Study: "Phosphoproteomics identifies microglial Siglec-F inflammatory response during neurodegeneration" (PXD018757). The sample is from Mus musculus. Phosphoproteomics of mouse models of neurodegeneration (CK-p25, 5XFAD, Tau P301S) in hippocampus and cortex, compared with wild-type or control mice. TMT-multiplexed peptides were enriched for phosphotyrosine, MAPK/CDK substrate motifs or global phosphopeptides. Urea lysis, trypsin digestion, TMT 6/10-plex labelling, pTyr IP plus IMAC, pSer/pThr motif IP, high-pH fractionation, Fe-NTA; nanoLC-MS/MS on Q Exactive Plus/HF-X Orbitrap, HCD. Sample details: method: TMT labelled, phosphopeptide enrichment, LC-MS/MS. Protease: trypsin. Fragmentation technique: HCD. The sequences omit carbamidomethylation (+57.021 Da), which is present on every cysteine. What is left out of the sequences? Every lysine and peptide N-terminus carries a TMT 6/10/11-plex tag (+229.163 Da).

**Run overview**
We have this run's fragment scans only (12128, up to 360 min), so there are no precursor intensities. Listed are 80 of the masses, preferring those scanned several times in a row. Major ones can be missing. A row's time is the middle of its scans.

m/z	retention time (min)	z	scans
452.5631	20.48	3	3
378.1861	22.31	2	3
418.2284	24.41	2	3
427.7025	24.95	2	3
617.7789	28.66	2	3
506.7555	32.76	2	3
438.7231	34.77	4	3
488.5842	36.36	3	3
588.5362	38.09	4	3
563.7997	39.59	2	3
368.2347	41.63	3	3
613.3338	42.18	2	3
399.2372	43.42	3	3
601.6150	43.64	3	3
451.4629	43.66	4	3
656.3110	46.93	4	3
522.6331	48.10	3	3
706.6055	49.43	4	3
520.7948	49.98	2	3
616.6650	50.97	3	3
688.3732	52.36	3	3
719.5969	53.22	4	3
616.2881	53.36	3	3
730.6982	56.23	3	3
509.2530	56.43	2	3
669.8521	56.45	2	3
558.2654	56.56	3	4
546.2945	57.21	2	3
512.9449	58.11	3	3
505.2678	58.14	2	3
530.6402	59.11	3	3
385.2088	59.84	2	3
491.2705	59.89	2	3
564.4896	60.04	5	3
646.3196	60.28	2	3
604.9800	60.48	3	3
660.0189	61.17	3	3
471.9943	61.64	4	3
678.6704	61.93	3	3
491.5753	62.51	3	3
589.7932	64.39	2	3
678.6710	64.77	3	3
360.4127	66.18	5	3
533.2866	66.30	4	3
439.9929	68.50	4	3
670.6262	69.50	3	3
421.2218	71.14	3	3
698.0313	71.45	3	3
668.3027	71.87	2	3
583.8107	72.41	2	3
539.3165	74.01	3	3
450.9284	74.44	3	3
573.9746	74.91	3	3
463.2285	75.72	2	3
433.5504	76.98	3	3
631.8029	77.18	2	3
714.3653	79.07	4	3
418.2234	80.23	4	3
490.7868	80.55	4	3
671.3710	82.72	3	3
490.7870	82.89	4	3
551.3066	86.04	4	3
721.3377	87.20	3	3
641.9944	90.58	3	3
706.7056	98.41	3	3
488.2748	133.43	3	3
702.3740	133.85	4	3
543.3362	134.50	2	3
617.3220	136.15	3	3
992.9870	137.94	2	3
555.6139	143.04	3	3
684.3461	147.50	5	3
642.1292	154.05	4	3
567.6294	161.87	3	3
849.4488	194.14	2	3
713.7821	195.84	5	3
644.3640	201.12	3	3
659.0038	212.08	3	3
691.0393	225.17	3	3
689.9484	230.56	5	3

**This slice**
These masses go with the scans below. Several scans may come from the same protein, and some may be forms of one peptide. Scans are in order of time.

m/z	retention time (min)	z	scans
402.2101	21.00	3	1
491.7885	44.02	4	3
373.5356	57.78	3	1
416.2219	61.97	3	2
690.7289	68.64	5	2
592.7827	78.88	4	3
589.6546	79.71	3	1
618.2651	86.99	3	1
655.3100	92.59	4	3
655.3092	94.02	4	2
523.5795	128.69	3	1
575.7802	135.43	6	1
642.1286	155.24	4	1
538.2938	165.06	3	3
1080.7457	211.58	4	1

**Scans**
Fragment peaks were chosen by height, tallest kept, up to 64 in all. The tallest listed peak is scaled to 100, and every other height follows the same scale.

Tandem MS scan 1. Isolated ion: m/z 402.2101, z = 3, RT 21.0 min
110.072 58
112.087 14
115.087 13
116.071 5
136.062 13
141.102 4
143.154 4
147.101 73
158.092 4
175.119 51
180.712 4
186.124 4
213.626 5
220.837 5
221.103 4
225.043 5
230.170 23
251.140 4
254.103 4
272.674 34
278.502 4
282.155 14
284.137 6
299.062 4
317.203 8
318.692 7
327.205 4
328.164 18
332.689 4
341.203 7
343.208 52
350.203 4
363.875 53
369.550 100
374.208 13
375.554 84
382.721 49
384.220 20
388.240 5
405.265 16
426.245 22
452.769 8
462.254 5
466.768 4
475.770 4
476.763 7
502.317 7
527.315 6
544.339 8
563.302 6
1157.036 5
Annotated peaks: 175.119 y1 | 343.208 y3 | 317.203 b1 | 388.240 b2 | 544.339 b3 | 272.674 b3++ | 341.203 b4++ | 158.092 y1-NH3 | 426.245 y4-H3PO4 | 213.626 y4-H3PO4++ | 254.103 y4-NH3++ | 563.302 y5-H3PO4 | 282.155 y5-H3PO4++ | 527.315 b3-NH3 | 332.689 b4-NH3++ | 382.721 b5-H3PO4++ | 466.768 b7-H3PO4++ | 369.550 precursor-H3PO4+++ | 110.072 Imm-H | 112.087 Imm-R-NH3 | 230.170 cleaved tag
Rank 1: SARHT[Phospho]PAR
Conf.: very high, 99%
Alternative assignments: none
Protein: Transformer-2 protein homolog beta (Tra2b, P62996)

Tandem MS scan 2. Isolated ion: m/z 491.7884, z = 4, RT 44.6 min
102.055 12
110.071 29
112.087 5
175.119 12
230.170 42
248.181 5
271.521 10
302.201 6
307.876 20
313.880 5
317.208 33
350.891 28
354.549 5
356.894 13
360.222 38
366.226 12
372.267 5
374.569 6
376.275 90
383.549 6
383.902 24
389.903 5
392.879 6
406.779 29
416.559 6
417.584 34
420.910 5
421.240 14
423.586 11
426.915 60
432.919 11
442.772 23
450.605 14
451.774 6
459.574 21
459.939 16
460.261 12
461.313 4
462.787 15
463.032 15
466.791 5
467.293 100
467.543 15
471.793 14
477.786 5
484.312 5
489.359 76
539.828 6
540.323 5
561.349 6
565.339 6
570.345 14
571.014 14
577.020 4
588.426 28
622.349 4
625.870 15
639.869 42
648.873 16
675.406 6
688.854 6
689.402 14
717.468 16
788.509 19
Annotated peaks: 376.275 y1 | 489.359 y2 | 588.426 y3 | 717.468 y4 | 788.509 y5 | 372.267 b2++ | 392.879 b5+++ | 416.559 b6+++ | 688.854 b7++ | 459.574 b7+++ | 406.779 b3-H3PO4++ | 539.828 b5-H3PO4++ | 639.869 b7-H3PO4++ | 689.402 b8-H3PO4++ | 467.293 precursor-H3PO4++++ | 102.055 Imm-E | 110.071 Imm-H | 112.087 Imm-R-NH3 | 230.170 cleaved tag | 467.543 precursor-H3PO4++++ isotope
Rank 1: RKS[Phospho]HEAEVLK
Conf.: very high, 99%
Alternative assignments: none
Protein: Stathmin (Stmn1, P54227)

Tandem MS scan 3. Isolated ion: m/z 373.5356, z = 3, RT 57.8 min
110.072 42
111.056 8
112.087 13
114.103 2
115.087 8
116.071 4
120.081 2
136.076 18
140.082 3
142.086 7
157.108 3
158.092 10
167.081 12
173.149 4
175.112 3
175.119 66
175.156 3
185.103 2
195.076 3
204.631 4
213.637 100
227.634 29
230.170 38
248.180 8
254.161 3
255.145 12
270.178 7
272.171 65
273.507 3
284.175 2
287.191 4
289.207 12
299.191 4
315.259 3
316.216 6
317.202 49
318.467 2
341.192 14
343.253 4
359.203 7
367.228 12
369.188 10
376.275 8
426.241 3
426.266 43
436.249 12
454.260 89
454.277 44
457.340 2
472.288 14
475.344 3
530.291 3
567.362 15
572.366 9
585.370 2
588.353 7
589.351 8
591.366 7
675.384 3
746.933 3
Annotated peaks: 175.119 y1 | 272.171 y2 | 317.202 b1 | 454.260 b2 | 227.634 b2++ | 284.175 b3++ | 157.108 y1-H2O | 158.092 y1-NH3 | 254.161 y2-H2O | 255.145 y2-NH3 | 341.192 y3-H3PO4 | 454.277 y4-H3PO4 | 567.362 y5-H3PO4 | 436.249 b2-H2O | 289.207 a1 | 426.266 a2 | 110.072 Imm-H | 112.087 Imm-R-NH3 | 230.170 cleaved tag
Rank 1: SHILS[Phospho]PR
Conf.: high, 90%
Alternative assignments: SHLLS[Phospho]PR [very low, 10%]
I/L variants: identical fragment masses.
Protein: Neurabin-1 (Ppp1r9a, Q7TN74)

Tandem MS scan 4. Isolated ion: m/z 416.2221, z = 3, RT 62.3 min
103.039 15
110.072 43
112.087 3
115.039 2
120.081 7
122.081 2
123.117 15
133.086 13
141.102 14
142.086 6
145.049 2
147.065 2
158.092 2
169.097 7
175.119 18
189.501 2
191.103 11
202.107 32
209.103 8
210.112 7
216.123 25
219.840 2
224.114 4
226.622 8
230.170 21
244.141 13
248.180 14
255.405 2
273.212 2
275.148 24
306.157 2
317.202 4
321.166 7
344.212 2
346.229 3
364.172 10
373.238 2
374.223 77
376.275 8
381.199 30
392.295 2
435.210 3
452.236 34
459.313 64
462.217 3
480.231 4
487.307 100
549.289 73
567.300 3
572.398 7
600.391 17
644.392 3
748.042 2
Annotated peaks: 175.119 y1 | 317.202 b1 | 374.223 b2 | 487.307 b3 | 600.391 b4 | 158.092 y1-NH3 | 244.141 y2-H3PO4 | 381.199 y3-H3PO4 | 191.103 y3-H3PO4++ | 452.236 y4-H3PO4 | 226.622 y4-H3PO4++ | 549.289 y5-H3PO4 | 275.148 y5-H3PO4++ | 346.229 a2 | 459.313 a3 | 572.398 a4 | 141.102 internal-PA-CO | 169.097 internal-PA | 209.103 internal-AH | 306.157 internal-PAH | 110.072 Imm-H | 112.087 Imm-R-NH3 | 230.170 cleaved tag
Rank 1: SGLLPAHS[Phospho]R
Conf.: very high, 99%
Alternative assignments: none
Protein: Testis-expressed protein 2 (Tex2, Q6ZPJ0)

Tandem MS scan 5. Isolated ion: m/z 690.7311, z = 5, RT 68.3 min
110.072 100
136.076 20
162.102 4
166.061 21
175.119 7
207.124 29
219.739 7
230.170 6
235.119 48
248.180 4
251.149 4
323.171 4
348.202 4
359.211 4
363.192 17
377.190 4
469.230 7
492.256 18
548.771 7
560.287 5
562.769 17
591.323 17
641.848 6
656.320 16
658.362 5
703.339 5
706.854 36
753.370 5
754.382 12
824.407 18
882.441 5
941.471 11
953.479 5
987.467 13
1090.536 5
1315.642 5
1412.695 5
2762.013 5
Annotated peaks: 175.119 y1 | 492.256 y4 | 591.323 y5 | 754.382 y6 | 882.441 y7 | 953.479 y8 | 1090.536 y9 | 1315.642 y11 | 1412.695 y12 | 706.854 y12++ | 359.211 b1 | 656.320 b6-H3PO4 | 753.370 b7-H3PO4 | 824.407 b8-H3PO4 | 987.467 b9-H3PO4 | 562.769 b10-H3PO4++ | 207.124 internal-PH-CO | 235.119 internal-PH | 251.149 internal-HL | 323.171 internal-PPQ | 348.202 internal-HLP | 469.230 internal-PHPH | 703.339 internal-PHPHPH | 110.072 Imm-H | 136.076 Imm-Y | 230.170 cleaved tag
Rank 1: EGGGGS[Phospho]PAYHLPHPHPHPPQHAQYVGPYR
Conf.: very high, 99%
Alternative assignments: none
Protein: Serine/threonine-protein kinase BRSK1 (Brsk1, Q5RJI5)

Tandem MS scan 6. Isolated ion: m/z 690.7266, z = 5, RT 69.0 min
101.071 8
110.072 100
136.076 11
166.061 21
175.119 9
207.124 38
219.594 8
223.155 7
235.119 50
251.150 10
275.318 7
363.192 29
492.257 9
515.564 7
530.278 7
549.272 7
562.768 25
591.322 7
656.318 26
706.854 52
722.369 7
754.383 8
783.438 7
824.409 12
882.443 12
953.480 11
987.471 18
The same precursor as scan 5. The peaks in common include that scan's y1, y4, y5, y6, y7, y8 and y12++.
Annotated peaks: 175.119 y1 | 492.257 y4 | 591.322 y5 | 754.383 y6 | 882.443 y7 | 953.480 y8 | 706.854 y12++ | 530.278 b4 | 656.318 b6-H3PO4 | 824.409 b8-H3PO4 | 987.471 b9-H3PO4 | 562.768 b10-H3PO4++ | 207.124 internal-PH-CO | 223.155 internal-HL-CO | 235.119 internal-PH | 251.150 internal-HL | 101.071 Imm-Q | 110.072 Imm-H | 136.076 Imm-Y
Rank 1: EGGGGS[Phospho]PAYHLPHPHPHPPQHAQYVGPYR
Conf.: high, 90%
Alternative assignments: none
Protein: Serine/threonine-protein kinase BRSK1 (Brsk1, Q5RJI5)

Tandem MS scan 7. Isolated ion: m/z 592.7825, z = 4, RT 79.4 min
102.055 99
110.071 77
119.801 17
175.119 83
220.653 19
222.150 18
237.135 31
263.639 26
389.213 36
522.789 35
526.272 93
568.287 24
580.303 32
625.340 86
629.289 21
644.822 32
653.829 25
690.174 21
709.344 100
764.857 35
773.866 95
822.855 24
Annotated peaks: 175.119 y1 | 389.213 y3 | 526.272 y4 | 263.639 y4++ | 625.340 y5 | 629.289 b7++ | 822.855 b10++ | 522.789 b6-H3PO4++ | 580.303 b7-H3PO4++ | 644.822 b8-H3PO4++ | 709.344 b9-H3PO4++ | 773.866 b10-H3PO4++ | 568.287 precursor-H3PO4++++ | 237.135 internal-VH | 102.055 Imm-E | 110.071 Imm-H
Rank 1: S[Phospho]AKDSDDEEEVVHVDR
Conf.: moderate, 65%
Alternative assignments: SAKDS[Phospho]DDEEEVVHVDR [very low, 35%]
Positional isomers that this scan does not fully resolve.
Protein: Syntaxin-1B (Stx1b, P61264)

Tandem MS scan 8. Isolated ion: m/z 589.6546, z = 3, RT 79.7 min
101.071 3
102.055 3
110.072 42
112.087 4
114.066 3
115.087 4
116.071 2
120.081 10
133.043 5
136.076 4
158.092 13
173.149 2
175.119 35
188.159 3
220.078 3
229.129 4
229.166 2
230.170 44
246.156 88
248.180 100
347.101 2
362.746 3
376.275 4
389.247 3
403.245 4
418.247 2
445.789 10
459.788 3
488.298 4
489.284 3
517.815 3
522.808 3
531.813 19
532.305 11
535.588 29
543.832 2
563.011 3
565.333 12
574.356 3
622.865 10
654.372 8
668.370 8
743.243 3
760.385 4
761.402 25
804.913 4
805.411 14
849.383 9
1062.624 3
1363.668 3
Annotated peaks: no ion series assigned
Rank 1: no peptide assigned

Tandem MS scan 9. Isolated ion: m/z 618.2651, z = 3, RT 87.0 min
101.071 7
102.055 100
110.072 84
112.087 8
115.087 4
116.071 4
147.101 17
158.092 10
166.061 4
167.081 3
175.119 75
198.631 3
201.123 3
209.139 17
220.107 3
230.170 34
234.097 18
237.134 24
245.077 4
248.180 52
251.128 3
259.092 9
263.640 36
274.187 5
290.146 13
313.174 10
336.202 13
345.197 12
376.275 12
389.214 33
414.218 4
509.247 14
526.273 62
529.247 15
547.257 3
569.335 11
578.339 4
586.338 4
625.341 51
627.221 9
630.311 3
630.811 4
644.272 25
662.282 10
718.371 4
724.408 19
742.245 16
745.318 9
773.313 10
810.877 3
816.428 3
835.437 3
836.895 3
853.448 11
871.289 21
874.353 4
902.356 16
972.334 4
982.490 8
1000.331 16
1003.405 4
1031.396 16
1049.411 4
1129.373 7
Annotated peaks: 175.119 y1 | 290.146 y2 | 389.214 y3 | 526.273 y4 | 263.640 y4++ | 625.341 y5 | 313.174 y5++ | 724.408 y6 | 853.448 y7 | 982.490 y8 | 345.197 b1 | 627.221 b3 | 742.245 b4 | 871.289 b5 | 1000.331 b6 | 1129.373 b7 | 158.092 y1-NH3 | 509.247 y4-NH3 | 835.437 y7-H2O | 414.218 b2-H3PO4 | 529.247 b3-H3PO4 | 644.272 b4-H3PO4 | 773.313 b5-H3PO4 | 902.356 b6-H3PO4 | 1031.396 b7-H3PO4 | 972.334 a6 | 209.139 internal-VH-CO | 237.134 internal-VH | 245.077 internal-DE | 259.092 internal-EE | 336.202 internal-VVH | 102.055 Imm-E | 110.072 Imm-H | 112.087 Imm-R-NH3 | 230.170 cleaved tag
Rank 1: DS[Phospho]DDEEEVVHVDR
Conf.: very high, 99%
Alternative assignments: none
Protein: Syntaxin-1B (Stx1b, P61264)

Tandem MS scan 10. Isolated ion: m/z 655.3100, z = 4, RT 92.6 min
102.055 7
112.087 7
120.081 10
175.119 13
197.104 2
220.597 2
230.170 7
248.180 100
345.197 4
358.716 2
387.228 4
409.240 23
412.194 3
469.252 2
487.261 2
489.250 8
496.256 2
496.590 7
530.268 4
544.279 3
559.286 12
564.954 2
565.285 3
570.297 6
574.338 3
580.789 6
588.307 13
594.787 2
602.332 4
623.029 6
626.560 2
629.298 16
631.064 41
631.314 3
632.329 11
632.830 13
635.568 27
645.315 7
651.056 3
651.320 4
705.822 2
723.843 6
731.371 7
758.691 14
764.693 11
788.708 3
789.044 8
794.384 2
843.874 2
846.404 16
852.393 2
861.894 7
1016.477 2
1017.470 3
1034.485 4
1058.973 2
Annotated peaks: 175.119 y1 | 345.197 b1 | 489.250 b3 | 602.332 b4 | 580.789 y9-H3PO4++ | 574.338 a4 | 651.056 precursor-NH3++++ | 112.087 Imm-R-NH3 | 230.170 cleaved tag
Rank 1: DGSISILGSDDAT[Phospho]T[Phospho]CHIVVLR
Conf.: very low, 35%
Alternative assignments: DGSIS[Phospho]ILGS[Phospho]DDATTCHIVVLR [very low, 20%]; DGSIS[Phospho]ILGSDDATT[Phospho]CHIVVLR [very low, 15%]; DGSIS[Phospho]ILGSDDAT[Phospho]TCHIVVLR [very low, 10%]
Positional isomers that this scan does not fully resolve.
Protein: Protein N-terminal asparagine amidohydrolase (Ntan1, Q64311), if the peptide is right

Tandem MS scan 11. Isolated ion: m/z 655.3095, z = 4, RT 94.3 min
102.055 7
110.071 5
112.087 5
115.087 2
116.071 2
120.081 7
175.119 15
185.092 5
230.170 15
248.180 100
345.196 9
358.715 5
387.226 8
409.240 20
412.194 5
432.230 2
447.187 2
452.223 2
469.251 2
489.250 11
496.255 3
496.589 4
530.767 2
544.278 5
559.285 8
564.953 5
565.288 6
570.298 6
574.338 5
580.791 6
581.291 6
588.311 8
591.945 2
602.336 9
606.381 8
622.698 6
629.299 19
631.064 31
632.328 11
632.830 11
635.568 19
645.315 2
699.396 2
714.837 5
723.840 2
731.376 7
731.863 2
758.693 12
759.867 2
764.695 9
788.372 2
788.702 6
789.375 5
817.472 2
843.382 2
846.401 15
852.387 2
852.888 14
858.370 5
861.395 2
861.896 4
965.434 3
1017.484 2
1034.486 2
Annotated peaks: 175.119 y1 | 965.434 y16++ | 345.196 b1 | 489.250 b3 | 602.336 b4 | 580.791 y9-H3PO4++ | 574.338 a4 | 110.071 Imm-H | 112.087 Imm-R-NH3 | 230.170 cleaved tag | 581.291 y9-H3PO4++ isotope
Rank 1: DGSISILGSDDAT[Phospho]T[Phospho]CHIVVLR
Conf.: low, 40%
Alternative assignments: DGSIS[Phospho]ILGS[Phospho]DDATTCHIVVLR [very low, 15%]; DGSISILGS[Phospho]DDATT[Phospho]CHIVVLR [very low, 10%]; DGSIS[Phospho]ILGSDDATT[Phospho]CHIVVLR [very low, 10%]
Positional isomers that this scan does not fully resolve.
Protein: Protein N-terminal asparagine amidohydrolase (Ntan1, Q64311), if the peptide is right

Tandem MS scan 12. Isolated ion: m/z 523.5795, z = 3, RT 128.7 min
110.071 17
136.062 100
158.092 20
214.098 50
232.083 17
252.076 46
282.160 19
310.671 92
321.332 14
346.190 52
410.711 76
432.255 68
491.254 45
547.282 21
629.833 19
Annotated peaks: no ion series assigned
Rank 1: unassigned

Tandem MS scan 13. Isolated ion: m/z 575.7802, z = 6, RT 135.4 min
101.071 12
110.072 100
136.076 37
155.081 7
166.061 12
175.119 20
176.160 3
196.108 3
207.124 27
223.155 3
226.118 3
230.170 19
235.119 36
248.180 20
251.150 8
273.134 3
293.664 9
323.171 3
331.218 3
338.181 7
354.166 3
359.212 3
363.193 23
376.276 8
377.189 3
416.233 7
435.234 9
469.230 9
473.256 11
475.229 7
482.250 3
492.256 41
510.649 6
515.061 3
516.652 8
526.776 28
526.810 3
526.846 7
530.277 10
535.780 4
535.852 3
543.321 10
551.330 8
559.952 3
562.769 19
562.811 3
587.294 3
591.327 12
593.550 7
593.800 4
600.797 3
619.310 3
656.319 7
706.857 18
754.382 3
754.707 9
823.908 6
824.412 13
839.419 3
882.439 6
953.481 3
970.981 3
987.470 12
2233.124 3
Same neutral mass as scan 5, at another charge, but 67 min later. Recurring here: that scan's b1, y1, y4, y5, y6, y7, y8 and y12++.
Annotated peaks: 175.119 y1 | 338.181 y2 | 435.234 y3 | 492.256 y4 | 591.327 y5 | 754.382 y6 | 882.439 y7 | 953.481 y8 | 706.857 y12++ | 823.908 y14++ | 359.212 b1 | 416.233 b2 | 473.256 b3 | 530.277 b4 | 587.294 b5 | 475.229 y4-NH3 | 656.319 b6-H3PO4 | 824.412 b8-H3PO4 | 987.470 b9-H3PO4 | 562.769 b10-H3PO4++ | 619.310 b11-H3PO4++ | 331.218 a1 | 155.081 internal-GP | 207.124 internal-PH-CO | 223.155 internal-HL-CO | 226.118 internal-PQ | 235.119 internal-PH | 251.150 internal-HL | 323.171 internal-PPQ | 469.230 internal-PHPH | 101.071 Imm-Q | 110.072 Imm-H | 136.076 Imm-Y | 230.170 cleaved tag
Rank 1: EGGGGS[Phospho]PAYHLPHPHPHPPQHAQYVGPYR
Conf.: very high, 99%
Alternative assignments: none
Protein: Serine/threonine-protein kinase BRSK1 (Brsk1, Q5RJI5)

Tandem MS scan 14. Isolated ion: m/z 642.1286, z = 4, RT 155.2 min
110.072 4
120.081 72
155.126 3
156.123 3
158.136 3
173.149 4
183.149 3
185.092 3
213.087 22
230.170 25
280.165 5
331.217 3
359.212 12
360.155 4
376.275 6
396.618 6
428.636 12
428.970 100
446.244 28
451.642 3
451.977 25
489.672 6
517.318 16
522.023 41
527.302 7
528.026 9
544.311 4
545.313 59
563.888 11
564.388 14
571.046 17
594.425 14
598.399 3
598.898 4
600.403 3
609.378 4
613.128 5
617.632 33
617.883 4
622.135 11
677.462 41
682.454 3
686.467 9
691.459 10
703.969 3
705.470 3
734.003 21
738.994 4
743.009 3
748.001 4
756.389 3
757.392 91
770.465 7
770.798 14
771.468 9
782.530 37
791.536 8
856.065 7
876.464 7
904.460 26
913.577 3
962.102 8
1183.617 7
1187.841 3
Annotated peaks: 376.275 y1 | 1187.841 y4 | 594.425 y4++ | 396.618 y4+++ | 428.970 y5+++ | 359.212 b1 | 446.244 b2 | 545.313 b3 | 757.392 b5 | 904.460 b6 | 677.462 y6-H3PO4++ | 734.003 y7-H3PO4++ | 782.530 y8-H3PO4++ | 856.065 y9-H3PO4++ | 913.577 y10-H3PO4++ | 962.102 y11-H3PO4++ | 527.302 b3-H2O | 1183.617 b9-H3PO4 | 331.217 a1 | 517.318 a3 | 876.464 a6 | 617.632 precursor-H3PO4++++ | 185.092 internal-PD-CO | 213.087 internal-PD | 360.155 internal-PDF | 120.081 Imm-F | 230.170 cleaved tag | 617.883 precursor-H3PO4++++ isotope
Rank 1: ESVPDFPLS[Phospho]PPKKK
Conf.: very high, 99%
Alternative assignments: none
Protein: Stathmin (Stmn1, P54227)

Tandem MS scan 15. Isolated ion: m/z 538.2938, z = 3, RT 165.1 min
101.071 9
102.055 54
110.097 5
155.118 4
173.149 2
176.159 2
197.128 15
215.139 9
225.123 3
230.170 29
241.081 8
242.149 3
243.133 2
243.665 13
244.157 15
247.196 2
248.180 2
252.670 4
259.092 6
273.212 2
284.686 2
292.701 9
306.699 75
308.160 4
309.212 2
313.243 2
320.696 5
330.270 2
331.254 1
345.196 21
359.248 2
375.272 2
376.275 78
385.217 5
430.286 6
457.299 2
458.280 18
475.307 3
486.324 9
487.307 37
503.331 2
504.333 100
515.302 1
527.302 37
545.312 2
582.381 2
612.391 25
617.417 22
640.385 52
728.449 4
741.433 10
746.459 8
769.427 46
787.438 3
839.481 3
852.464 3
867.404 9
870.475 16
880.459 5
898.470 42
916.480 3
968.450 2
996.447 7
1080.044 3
Annotated peaks: 376.275 y1 | 504.333 y2 | 252.670 y2++ | 617.417 y3 | 309.212 y3++ | 746.459 y4 | 345.196 b1 | 458.280 b2 | 867.404 b5 | 996.447 b6 | 359.248 y1-NH3 | 486.324 y2-H2O | 487.307 y2-NH3 | 244.157 y2-NH3++ | 728.449 y4-H2O | 527.302 b3-H3PO4 | 640.385 b4-H3PO4 | 769.427 b5-H3PO4 | 898.470 b6-H3PO4 | 430.286 a2 | 968.450 a6 | 215.139 internal-LE-CO | 225.123 internal-LE-H2O | 241.081 internal-EE-H2O | 242.149 internal-IQ | 243.133 internal-LE | 259.092 internal-EE | 101.071 Imm-Q | 102.055 Imm-E | 230.170 cleaved tag
Rank 1: DLS[Phospho]LEEIQK
Conf.: very high, 99%
Alternative assignments: none
Protein: Stathmin (Stmn1, P54227) (or a close relative)

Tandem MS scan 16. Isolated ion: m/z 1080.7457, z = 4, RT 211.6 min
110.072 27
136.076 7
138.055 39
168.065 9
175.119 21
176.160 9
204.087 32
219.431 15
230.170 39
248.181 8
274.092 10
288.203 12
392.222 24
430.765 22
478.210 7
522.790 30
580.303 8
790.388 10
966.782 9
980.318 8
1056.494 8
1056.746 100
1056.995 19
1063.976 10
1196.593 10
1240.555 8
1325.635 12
Annotated peaks: 175.119 y1 | 288.203 y2 | 1196.593 y9 | 1325.635 y10 | 1063.976 y16++ | 430.765 b4++ | 522.790 b6-H3PO4++ | 1240.555 b7-NH3 | 580.303 b7-H3PO4++ | 110.072 Imm-H | 230.170 cleaved tag
Rank 1: SAKDS[Phospho]DDEEEVVHVDRDHFMDEFFEQVEEIR
Conf.: moderate, 75%
Alternative assignments: S[Phospho]AKDSDDEEEVVHVDRDHFMDEFFEQVEEIR [very low, 15%]
Positional isomers that this scan does not fully resolve.
Protein: Syntaxin-1B (Stx1b, P61264)

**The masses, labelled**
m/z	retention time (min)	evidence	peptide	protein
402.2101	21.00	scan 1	SARHT[Phospho]PAR	Tra2b
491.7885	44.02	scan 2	RKS[Phospho]HEAEVLK	Stmn1
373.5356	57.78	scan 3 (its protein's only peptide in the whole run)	SHILS[Phospho]PR	Ppp1r9a (rests on one peptide)
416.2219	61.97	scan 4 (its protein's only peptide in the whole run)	SGLLPAHS[Phospho]R	Tex2 (rests on one peptide)
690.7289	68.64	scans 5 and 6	EGGGGS[Phospho]PAYHLPHPHPHPPQHAQYVGPYR	Brsk1
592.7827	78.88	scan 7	S[Phospho]AKDSDDEEEVVHVDR (site uncertain)	Stx1b
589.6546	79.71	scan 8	unassigned	-
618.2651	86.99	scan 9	DS[Phospho]DDEEEVVHVDR	Stx1b
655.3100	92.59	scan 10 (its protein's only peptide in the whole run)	DGSISILGSDDAT[Phospho]T[Phospho]CHIVVLR (only a guess)	Ntan1, if the peptide is right (rests on one peptide)
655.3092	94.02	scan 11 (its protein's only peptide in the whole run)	DGSISILGSDDAT[Phospho]T[Phospho]CHIVVLR (only a guess)	Ntan1, if the peptide is right (rests on one peptide)
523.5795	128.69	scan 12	unassigned	-
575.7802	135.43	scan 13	EGGGGS[Phospho]PAYHLPHPHPHPPQHAQYVGPYR	Brsk1
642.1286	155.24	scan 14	ESVPDFPLS[Phospho]PPKKK	Stmn1
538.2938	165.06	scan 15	DLS[Phospho]LEEIQK	Stmn1 (or a close relative)
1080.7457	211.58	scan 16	SAKDS[Phospho]DDEEEVVHVDRDHFMDEFFEQVEEIR (site uncertain)	Stx1b

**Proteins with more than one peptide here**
- Scans 2, 14 and 15: 3 peptides of Stathmin (Stmn1, P54227). These scans cover residues 30-52 and 61-70 of its 149 residues. 1 of the peptides could also come from a close relative.
- Scans 7, 9 and 16: 3 peptides of Syntaxin-1B (Stx1b, P61264). These scans cover residues 10-40 of its 288 residues.